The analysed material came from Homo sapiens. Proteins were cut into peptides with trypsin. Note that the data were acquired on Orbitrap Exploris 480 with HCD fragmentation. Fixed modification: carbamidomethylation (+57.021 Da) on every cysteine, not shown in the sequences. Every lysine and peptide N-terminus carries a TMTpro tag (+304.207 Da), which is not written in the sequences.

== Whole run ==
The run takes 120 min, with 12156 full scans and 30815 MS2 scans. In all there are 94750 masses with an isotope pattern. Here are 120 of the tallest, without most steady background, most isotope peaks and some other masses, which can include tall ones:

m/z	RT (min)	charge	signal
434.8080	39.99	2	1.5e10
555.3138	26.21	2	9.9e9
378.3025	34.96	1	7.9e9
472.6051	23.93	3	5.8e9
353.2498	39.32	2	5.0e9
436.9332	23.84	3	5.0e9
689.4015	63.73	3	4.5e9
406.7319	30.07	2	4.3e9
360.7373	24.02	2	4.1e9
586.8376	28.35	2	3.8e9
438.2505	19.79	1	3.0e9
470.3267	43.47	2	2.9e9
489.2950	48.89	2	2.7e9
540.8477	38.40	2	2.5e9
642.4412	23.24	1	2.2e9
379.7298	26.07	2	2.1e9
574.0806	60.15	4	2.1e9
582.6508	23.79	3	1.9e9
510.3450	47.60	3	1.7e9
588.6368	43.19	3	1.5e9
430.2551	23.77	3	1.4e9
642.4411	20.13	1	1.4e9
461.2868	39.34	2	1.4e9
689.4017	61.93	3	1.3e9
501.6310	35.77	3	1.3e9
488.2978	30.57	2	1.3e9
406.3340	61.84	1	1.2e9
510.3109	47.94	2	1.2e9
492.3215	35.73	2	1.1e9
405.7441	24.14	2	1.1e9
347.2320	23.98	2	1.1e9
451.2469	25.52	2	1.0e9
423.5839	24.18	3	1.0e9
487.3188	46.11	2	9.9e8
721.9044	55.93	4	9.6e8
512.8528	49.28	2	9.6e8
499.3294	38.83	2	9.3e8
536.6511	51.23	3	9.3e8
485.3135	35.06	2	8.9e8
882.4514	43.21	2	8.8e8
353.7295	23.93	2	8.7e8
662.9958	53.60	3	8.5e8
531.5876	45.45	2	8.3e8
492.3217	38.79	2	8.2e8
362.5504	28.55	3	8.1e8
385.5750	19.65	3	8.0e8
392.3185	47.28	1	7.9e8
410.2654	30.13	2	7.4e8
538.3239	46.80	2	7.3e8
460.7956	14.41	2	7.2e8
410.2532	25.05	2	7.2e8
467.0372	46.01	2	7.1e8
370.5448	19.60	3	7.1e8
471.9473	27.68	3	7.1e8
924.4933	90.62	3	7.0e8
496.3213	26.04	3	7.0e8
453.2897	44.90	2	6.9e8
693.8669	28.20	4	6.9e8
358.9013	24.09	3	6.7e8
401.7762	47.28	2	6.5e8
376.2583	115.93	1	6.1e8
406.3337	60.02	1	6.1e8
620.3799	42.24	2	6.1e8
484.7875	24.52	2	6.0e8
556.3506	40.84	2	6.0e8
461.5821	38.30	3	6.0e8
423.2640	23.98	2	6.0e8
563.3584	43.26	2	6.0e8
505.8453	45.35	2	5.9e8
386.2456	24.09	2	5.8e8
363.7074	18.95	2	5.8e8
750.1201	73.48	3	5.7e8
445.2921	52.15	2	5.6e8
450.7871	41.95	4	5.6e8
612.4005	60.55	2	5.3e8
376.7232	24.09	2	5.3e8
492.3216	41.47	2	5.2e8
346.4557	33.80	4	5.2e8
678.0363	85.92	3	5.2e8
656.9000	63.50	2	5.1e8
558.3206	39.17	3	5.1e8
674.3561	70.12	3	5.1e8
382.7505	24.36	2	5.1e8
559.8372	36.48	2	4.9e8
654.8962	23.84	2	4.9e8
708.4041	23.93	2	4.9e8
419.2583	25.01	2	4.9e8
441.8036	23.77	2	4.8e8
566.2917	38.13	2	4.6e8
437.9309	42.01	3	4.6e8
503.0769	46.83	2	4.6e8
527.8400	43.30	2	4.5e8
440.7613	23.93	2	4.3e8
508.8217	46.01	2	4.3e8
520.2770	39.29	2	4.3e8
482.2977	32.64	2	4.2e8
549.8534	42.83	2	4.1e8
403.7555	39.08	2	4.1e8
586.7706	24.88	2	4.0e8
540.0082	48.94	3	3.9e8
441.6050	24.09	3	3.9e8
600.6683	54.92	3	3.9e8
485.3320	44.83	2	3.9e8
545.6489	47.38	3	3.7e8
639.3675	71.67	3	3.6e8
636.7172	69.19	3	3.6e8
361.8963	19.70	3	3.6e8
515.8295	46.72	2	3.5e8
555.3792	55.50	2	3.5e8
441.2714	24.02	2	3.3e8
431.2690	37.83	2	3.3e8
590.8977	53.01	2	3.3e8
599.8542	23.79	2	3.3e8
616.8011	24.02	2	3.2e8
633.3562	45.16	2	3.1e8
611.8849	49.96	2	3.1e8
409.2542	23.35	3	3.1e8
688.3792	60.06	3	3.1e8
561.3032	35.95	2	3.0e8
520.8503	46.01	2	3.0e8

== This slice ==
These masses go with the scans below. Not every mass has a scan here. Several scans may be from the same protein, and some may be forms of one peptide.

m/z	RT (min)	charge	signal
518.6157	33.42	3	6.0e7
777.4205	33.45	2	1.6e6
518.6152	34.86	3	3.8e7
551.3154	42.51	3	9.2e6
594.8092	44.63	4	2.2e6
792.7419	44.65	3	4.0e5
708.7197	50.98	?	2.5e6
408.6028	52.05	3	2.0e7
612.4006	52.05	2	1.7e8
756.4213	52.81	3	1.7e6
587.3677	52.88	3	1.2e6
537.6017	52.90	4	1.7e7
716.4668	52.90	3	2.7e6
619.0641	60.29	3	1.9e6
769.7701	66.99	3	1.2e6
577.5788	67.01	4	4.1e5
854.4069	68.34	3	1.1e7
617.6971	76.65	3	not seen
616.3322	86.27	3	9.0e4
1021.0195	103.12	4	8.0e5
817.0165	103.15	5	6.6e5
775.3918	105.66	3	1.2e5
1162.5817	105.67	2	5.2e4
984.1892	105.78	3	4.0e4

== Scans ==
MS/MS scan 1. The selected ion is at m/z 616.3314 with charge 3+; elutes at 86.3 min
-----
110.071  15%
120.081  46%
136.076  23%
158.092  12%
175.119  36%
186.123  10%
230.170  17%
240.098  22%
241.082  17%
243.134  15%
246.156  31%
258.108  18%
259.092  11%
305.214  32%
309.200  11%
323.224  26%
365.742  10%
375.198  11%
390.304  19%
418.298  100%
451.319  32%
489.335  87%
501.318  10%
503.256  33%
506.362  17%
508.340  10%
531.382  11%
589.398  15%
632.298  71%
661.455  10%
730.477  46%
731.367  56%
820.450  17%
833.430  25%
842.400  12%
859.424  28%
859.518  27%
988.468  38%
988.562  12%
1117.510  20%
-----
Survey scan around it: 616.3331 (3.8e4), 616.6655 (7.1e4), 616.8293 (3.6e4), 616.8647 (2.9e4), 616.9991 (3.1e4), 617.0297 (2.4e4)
Interpreted peaks: y1 = 175.119, y2 = 246.156, y3 = 375.198, y4 = 503.256, y5 = 632.298, y6 = 731.367, y7 = 859.424, y8 = 988.468, y9 = 1117.510, b1 = 418.298, b2 = 489.335, b4 = 730.477, b5 = 859.518, b6 = 988.562, y1-17 = 158.092, y7-17 = 842.400, a1 = 390.304, a3 = 589.398, internal EQ-18 = 240.098, internal EE-18 = 241.082, internal LE = 243.134, internal EQ = 258.108, internal EE = 259.092, intact tag = 305.214
ID: IAQLEEQVEQEAR - 0.99
From: Myosin-11 (MYH11, P35749)

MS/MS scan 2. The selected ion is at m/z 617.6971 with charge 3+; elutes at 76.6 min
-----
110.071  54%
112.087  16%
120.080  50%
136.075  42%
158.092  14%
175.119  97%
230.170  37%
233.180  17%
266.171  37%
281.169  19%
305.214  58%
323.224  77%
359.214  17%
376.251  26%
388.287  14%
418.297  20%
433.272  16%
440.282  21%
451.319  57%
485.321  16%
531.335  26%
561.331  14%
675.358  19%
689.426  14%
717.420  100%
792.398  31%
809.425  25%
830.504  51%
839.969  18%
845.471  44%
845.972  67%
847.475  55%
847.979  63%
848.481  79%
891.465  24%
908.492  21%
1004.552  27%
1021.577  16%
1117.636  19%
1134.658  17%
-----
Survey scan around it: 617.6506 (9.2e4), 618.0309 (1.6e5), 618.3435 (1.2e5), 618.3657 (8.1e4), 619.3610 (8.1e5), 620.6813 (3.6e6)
Interpreted peaks: y1 = 175.119, y4 = 531.335, y4^2+ = 266.171, y6 = 809.425, y7 = 908.492, y8 = 1021.577, y9 = 1134.658, b2 = 433.272, b3 = 561.331, b5 = 717.420, b6 = 830.504, y1-17 = 158.092, y6-17 = 792.398, y7-17 = 891.465, y8-17 = 1004.552, y9-17 = 1117.636, a5 = 689.426, R-17 immonium = 112.087, Y immonium = 136.075, intact tag = 305.214
ID: GAQGVILVYDVTRR - 0.99
From: Ras-related protein Rab-18 (RAB18, Q9NP72)

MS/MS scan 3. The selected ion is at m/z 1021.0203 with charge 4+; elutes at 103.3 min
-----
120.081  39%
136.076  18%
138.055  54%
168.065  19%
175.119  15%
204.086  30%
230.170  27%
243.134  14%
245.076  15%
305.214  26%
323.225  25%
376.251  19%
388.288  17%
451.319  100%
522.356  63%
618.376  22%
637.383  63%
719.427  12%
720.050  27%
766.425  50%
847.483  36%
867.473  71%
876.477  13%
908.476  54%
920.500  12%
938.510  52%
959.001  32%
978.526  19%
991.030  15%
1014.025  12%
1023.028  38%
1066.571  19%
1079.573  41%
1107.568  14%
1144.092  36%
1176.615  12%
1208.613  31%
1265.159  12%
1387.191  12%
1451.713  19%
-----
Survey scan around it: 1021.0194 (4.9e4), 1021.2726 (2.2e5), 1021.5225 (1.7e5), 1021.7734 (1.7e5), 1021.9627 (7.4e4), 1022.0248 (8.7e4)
Interpreted peaks: y1 = 451.319, y2 = 522.356, y3 = 637.383, y4 = 766.425, y5 = 867.473, y6 = 938.510, y7 = 1066.571, b1 = 376.251, b3 = 618.376, b4 = 719.427, b5 = 847.483, b6 = 978.526, b7 = 1107.568, b10^2+ = 908.476, b11^2+ = 959.001, b12^2+ = 1023.028, b13^2+ = 1079.573, b14^2+ = 1144.092, b15^2+ = 1208.613, b16^2+ = 1265.159, b18^2+ = 1387.191, b19^2+ = 1451.713, y6-18 = 920.500, b12-18^2+ = 1014.025, internal LE = 243.134, internal ED = 245.076, intact tag = 305.214
ID: ALETQMEEM[Oxidation]KTQLEELEDELQATEDAK - 0.99
From: Myosin-11 (MYH11, P35749)

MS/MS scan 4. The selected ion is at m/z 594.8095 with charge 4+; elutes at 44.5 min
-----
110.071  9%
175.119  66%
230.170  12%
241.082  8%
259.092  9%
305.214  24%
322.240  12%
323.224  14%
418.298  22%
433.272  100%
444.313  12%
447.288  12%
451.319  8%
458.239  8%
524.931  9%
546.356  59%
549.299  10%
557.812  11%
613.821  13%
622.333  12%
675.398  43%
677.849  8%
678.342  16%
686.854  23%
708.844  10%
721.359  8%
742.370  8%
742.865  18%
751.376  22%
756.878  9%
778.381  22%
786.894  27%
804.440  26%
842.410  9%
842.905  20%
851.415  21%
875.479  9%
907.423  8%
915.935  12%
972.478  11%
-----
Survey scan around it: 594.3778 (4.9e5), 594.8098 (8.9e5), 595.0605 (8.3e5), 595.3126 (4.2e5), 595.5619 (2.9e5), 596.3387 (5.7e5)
Interpreted peaks: y1 = 175.119, y9^2+ = 557.812, y10^2+ = 622.333, y11^2+ = 686.854, y11^3+ = 458.239, y12^2+ = 751.376, y13^2+ = 786.894, y13^3+ = 524.931, y14^2+ = 851.415, y15^2+ = 915.935, y16^2+ = 972.478, b1 = 433.272, b2 = 546.356, b3 = 675.398, b4 = 804.440, b5 = 875.479, y9-17^2+ = 549.299, y10-17^2+ = 613.821, y11-18^2+ = 677.849, y11-17^2+ = 678.342, y12-18^2+ = 742.370, y12-17^2+ = 742.865, y13-17^2+ = 778.381, y14-18^2+ = 842.410, y14-17^2+ = 842.905, y15-17^2+ = 907.423, internal EE-18 = 241.082, internal EE = 259.092, intact tag = 305.214
ID: QLEEAEEESQRINANRR - 0.99
From: Myosin-11 (MYH11, P35749)

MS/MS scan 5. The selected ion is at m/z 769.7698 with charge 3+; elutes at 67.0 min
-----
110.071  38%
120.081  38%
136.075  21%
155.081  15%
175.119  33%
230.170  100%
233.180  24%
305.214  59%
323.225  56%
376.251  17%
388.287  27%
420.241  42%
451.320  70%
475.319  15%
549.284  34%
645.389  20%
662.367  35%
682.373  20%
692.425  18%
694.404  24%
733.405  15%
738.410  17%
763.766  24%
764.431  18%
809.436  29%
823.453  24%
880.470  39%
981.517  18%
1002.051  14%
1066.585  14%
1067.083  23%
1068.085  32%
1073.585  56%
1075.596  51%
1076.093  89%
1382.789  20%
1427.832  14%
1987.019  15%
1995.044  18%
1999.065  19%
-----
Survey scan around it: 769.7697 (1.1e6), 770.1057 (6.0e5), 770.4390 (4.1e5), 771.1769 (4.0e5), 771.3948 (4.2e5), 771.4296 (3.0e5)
Interpreted peaks: y1 = 451.320, y3 = 694.404, y4 = 823.453, y7 = 1427.832, b1 = 420.241, b2 = 549.284, b3 = 662.367, b4 = 809.436, b5 = 880.470, b6 = 981.517, p-18^3+ = 763.766, F immonium = 120.081, intact tag = 305.214
ID: DEIFATAKENEK - 0.99
From: Myosin-11 (MYH11, P35749)

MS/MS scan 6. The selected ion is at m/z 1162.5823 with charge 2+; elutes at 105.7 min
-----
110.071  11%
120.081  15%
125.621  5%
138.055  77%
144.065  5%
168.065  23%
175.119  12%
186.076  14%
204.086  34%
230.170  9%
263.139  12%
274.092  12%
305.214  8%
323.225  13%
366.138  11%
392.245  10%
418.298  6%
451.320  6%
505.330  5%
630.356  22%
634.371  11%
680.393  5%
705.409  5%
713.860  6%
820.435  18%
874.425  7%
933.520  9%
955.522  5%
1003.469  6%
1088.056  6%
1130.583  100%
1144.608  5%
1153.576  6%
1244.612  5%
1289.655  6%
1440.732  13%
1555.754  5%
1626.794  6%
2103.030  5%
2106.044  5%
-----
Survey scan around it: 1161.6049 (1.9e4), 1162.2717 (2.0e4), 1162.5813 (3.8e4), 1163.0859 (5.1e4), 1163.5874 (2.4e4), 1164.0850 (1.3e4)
Interpreted peaks: y1 = 175.119, y6 = 630.356, y8 = 874.425, y9 = 1003.469, y11 = 1244.612, b1 = 392.245, b2 = 505.330, b3 = 634.371, b4 = 705.409, b5 = 820.435, b6 = 933.520, y13-64 = 1440.732, y14-64 = 1555.754, y15-64 = 1626.794, b8-64 = 1144.608, p-64^2+ = 1130.583, p-18^2+ = 1153.576, intact tag = 305.214
ID: SLEADLM[Oxidation]QLQ[Deamidated]EDLAAAER - 0.95
From: Myosin-11 (MYH11, P35749)

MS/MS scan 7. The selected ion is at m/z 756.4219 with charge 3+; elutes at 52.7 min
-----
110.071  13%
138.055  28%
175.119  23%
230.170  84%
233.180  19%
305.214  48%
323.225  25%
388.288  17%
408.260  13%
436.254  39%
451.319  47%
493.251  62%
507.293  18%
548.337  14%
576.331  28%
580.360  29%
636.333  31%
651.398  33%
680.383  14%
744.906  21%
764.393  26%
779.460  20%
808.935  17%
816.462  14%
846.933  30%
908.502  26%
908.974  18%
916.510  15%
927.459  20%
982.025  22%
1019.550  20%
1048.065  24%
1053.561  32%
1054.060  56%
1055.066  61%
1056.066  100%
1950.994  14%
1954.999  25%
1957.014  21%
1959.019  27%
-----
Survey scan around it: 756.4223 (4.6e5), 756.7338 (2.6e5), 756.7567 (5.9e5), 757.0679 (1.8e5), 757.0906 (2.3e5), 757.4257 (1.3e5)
Interpreted peaks: y1 = 451.319, y2 = 580.360, y3 = 651.398, y4 = 779.460, y5 = 908.502, y8^2+ = 816.462, y10^2+ = 916.510, b1 = 436.254, b2 = 507.293, b3 = 636.333, b4 = 764.393, b5 = 927.459, b6^2+ = 680.383, b7^2+ = 744.906, b8^2+ = 808.935, b10^2+ = 908.974, a1 = 408.260, intact tag = 305.214
ID: MAEQYKEQAEK - 0.99
From: Myosin-11 (MYH11, P35749)

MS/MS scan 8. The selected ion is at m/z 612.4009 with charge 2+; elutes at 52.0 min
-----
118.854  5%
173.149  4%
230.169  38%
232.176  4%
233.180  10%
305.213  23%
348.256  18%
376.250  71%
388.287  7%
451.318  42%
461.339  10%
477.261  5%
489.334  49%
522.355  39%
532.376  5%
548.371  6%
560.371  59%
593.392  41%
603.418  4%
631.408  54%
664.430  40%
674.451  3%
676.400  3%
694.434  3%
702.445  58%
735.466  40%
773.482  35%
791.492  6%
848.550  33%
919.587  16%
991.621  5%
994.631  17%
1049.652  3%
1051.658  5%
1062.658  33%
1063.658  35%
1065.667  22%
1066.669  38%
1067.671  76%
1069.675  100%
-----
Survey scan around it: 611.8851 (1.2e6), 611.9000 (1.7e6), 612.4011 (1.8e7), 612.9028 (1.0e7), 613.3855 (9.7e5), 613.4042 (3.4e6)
Interpreted peaks: y1 = 451.318, y2 = 522.355, y3 = 593.392, y4 = 664.430, y5 = 735.466, y6 = 848.550, b1 = 376.250, b2 = 489.334, b3 = 560.371, b4 = 631.408, b5 = 702.445, b6 = 773.482, a1 = 348.256, a2 = 461.339, a3 = 532.376, a4 = 603.418, a5 = 674.451, intact tag = 305.213
ID: ALAAAAK - 0.99
From: Myosin-11 (MYH11, P35749) (or a close relative)

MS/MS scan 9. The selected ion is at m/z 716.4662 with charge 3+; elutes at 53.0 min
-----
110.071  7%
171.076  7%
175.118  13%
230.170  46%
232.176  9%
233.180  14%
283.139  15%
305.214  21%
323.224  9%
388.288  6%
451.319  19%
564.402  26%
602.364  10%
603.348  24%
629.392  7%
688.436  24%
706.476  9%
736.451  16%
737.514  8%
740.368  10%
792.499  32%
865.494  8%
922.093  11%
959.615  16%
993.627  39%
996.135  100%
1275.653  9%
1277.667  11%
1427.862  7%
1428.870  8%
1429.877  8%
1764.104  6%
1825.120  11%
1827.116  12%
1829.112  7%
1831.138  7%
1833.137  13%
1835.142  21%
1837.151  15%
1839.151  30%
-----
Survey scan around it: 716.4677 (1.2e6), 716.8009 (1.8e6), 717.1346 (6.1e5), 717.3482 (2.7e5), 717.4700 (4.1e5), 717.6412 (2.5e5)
Interpreted peaks: y1 = 451.319, y2 = 564.402, y4 = 736.451, y5 = 865.494, b1 = 737.514, b4^2+ = 706.476, b6^2+ = 792.499, intact tag = 305.214
ID: KKLEGDLK - 0.99
From: Myosin-11 (MYH11, P35749)

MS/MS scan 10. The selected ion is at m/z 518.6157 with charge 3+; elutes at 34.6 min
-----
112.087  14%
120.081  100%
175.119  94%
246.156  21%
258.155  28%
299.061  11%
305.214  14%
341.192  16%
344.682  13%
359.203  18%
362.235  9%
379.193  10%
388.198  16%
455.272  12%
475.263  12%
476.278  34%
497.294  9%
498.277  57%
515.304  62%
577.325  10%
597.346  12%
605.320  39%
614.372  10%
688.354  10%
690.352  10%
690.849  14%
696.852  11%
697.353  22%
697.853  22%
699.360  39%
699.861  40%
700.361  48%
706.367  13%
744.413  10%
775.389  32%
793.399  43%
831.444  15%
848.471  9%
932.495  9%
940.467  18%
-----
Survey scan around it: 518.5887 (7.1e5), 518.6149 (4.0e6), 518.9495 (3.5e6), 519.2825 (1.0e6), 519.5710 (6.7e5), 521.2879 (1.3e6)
Interpreted peaks: y1 = 175.119, y4 = 515.304, y4^2+ = 258.155, y5 = 614.372, y7 = 848.471, y8^2+ = 475.263, b1 = 362.235, b2 = 476.278, b3 = 605.320, b4 = 706.367, b5 = 793.399, b6 = 940.467, y4-18 = 497.294, y4-17 = 498.277, y5-17 = 597.346, y6-17 = 744.413, y7-17 = 831.444, y8-17 = 932.495, b4-18 = 688.354, b5-18 = 775.389, a3 = 577.325, internal PSR = 341.192, R-17 immonium = 112.087, F immonium = 120.081, intact tag = 305.214
ID: GNETSFVPSRR - 0.99
From: Myosin-11 (MYH11, P35749)

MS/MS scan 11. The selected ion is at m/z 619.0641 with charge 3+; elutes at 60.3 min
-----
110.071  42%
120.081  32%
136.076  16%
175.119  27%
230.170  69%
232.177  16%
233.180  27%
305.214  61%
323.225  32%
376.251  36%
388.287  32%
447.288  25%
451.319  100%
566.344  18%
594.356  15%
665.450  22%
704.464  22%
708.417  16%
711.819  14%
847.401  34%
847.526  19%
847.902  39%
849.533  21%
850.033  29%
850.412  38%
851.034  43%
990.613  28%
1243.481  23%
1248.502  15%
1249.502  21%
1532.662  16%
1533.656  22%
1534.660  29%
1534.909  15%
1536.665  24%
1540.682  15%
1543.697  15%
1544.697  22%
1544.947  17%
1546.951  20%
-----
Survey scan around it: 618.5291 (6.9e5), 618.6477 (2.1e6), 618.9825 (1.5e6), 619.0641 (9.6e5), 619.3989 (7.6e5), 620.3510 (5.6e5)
Interpreted peaks: y1 = 451.319, y3 = 665.450, y5^2+ = 447.288, y6 = 990.613, intact tag = 305.214
ID: KQPLDTLK - 0.98
From: Mitochondrial amidoxime reducing component 2 (MTARC2, Q969Z3)

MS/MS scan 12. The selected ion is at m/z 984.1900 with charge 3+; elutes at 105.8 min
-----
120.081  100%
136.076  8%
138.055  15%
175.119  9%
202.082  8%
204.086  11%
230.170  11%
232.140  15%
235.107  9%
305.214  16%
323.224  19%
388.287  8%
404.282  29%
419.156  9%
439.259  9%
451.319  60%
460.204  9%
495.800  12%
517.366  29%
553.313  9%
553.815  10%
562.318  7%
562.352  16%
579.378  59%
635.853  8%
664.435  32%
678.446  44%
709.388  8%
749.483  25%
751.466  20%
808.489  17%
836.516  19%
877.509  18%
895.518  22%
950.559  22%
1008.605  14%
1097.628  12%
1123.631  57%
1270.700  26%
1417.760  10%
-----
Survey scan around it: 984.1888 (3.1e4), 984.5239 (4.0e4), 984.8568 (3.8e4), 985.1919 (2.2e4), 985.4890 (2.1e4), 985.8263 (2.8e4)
Interpreted peaks: y1 = 451.319, y2 = 579.378, y3 = 678.446, y4 = 749.483, y5 = 836.516, y6 = 950.559, y7 = 1097.628, b1 = 404.282, b2 = 517.366, b3 = 664.435, b4 = 751.466, b5 = 808.489, b6 = 895.518, b7 = 1008.605, b8 = 1123.631, b9 = 1270.700, b10 = 1417.760, y2-17 = 562.352, b6-18 = 877.509, internal NS = 202.082, internal FS = 235.107, F immonium = 120.081, intact tag = 305.214
ID: VIFSGSLDFFSDSFFNSAVQK - 0.99
From: Dolichyl-diphosphooligosaccharide--protein glycosyltransferase 48 kDa subunit (DDOST, P39656)

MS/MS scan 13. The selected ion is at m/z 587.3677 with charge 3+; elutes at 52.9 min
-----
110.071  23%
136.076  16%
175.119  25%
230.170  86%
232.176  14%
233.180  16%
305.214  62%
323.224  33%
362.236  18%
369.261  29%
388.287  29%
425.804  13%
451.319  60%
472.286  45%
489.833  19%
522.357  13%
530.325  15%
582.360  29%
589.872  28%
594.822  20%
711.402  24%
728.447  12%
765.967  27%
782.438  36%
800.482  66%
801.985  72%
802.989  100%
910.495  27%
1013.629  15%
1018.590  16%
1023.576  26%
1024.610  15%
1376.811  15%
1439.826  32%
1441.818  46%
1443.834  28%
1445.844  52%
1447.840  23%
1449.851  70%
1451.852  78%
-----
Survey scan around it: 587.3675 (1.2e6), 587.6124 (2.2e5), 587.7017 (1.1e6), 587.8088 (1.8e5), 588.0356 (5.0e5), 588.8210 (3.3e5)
Interpreted peaks: y1 = 451.319, y2 = 582.360, y3 = 711.402, y4 = 782.438, y5 = 910.495, y6 = 1023.576, b1^2+ = 369.261, b2^2+ = 425.804, b3^2+ = 489.833, b5^2+ = 589.872, intact tag = 305.214
ID: KLQAQ[Deamidated]MK - 0.99
From: Myosin-11 (MYH11, P35749) (or a close relative)

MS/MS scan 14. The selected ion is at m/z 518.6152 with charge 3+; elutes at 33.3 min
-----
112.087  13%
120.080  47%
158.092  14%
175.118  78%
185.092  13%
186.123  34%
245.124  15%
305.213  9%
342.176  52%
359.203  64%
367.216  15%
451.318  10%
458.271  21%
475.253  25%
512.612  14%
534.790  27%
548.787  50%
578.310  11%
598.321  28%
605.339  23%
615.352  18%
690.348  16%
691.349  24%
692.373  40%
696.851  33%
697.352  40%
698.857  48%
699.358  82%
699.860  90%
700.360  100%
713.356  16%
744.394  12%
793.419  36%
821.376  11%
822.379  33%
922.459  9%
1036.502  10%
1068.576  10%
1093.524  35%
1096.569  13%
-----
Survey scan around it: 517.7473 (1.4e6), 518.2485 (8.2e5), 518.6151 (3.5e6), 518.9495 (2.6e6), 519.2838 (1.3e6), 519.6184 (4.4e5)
Interpreted peaks: y1 = 175.118, y3 = 359.203, y4 = 458.271, y5 = 605.339, y6 = 692.373, y7 = 793.419, y8 = 922.459, y9 = 1036.502, y10 = 1093.524, b6^2+ = 475.253, b7 = 1096.569, b7^2+ = 548.787, b8^2+ = 598.321, y1-17 = 158.092, y2-17 = 245.124, y3-17 = 342.176, b3-17 = 615.352, b4-17 = 744.394, a7 = 1068.576, p-18^3+ = 512.612, internal PS = 185.092, R-17 immonium = 112.087, F immonium = 120.080, intact tag = 305.213
ID: RGNETSFVPSR - 0.99
From: Myosin-11 (MYH11, P35749)

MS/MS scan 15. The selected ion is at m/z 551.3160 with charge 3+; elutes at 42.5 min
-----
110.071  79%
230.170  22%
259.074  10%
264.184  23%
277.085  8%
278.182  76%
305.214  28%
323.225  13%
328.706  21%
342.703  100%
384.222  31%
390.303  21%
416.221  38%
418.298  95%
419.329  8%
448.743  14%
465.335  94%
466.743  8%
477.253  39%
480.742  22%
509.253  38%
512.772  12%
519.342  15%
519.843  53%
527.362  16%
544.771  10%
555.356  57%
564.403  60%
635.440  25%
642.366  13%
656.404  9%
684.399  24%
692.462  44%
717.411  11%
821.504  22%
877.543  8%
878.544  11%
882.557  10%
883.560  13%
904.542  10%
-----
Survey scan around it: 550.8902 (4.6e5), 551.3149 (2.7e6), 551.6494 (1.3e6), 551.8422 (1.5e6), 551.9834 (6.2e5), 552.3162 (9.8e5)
Interpreted peaks: none made
ID: unidentified

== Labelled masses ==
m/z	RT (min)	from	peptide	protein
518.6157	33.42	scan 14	RGNETSFVPSR	MYH11
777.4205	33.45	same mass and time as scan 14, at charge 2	RGNETSFVPSR	MYH11
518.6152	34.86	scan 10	GNETSFVPSRR	MYH11
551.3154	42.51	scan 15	unlabelled	-
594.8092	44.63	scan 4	QLEEAEEESQRINANRR	MYH11
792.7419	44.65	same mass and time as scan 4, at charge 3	QLEEAEEESQRINANRR	MYH11
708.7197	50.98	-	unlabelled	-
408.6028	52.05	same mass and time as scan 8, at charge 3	ALAAAAK	MYH11 (or a close relative)
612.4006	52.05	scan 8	ALAAAAK	MYH11 (or a close relative)
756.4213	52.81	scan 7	MAEQYKEQAEK	MYH11
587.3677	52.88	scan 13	KLQAQ[Deamidated]MK	MYH11 (or a close relative)
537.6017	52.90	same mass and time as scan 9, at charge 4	KKLEGDLK	MYH11
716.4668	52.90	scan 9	KKLEGDLK	MYH11
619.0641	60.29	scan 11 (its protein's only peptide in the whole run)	KQPLDTLK	MTARC2 (rests on one peptide)
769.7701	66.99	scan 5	DEIFATAKENEK	MYH11
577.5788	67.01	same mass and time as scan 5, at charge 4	DEIFATAKENEK	MYH11
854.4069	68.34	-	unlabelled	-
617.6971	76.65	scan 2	GAQGVILVYDVTRR	RAB18
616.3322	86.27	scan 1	IAQLEEQVEQEAR	MYH11
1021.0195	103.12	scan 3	ALETQMEEM[Oxidation]KTQLEELEDELQATEDAK	MYH11
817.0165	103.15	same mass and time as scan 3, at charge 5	ALETQMEEM[Oxidation]KTQLEELEDELQATEDAK	MYH11
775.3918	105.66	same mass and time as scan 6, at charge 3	SLEADLM[Oxidation]QLQ[Deamidated]EDLAAAER	MYH11
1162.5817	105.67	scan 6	SLEADLM[Oxidation]QLQ[Deamidated]EDLAAAER	MYH11
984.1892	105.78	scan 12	VIFSGSLDFFSDSFFNSAVQK	DDOST

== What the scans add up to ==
- Scans 1, 3, 4, 5, 6, 7, 8, 9, 10, 13 and 14: 11 peptides of Myosin-11 (MYH11, P35749). These scans cover residues 1536-1562, 1613-1627, 1649-1655, 1669-1680, 1684-1701, 1823-1835, 1864-1874, 1885-1901 and 1930-1941 of its 1972 residues. 2 of the peptides could also come from a close relative.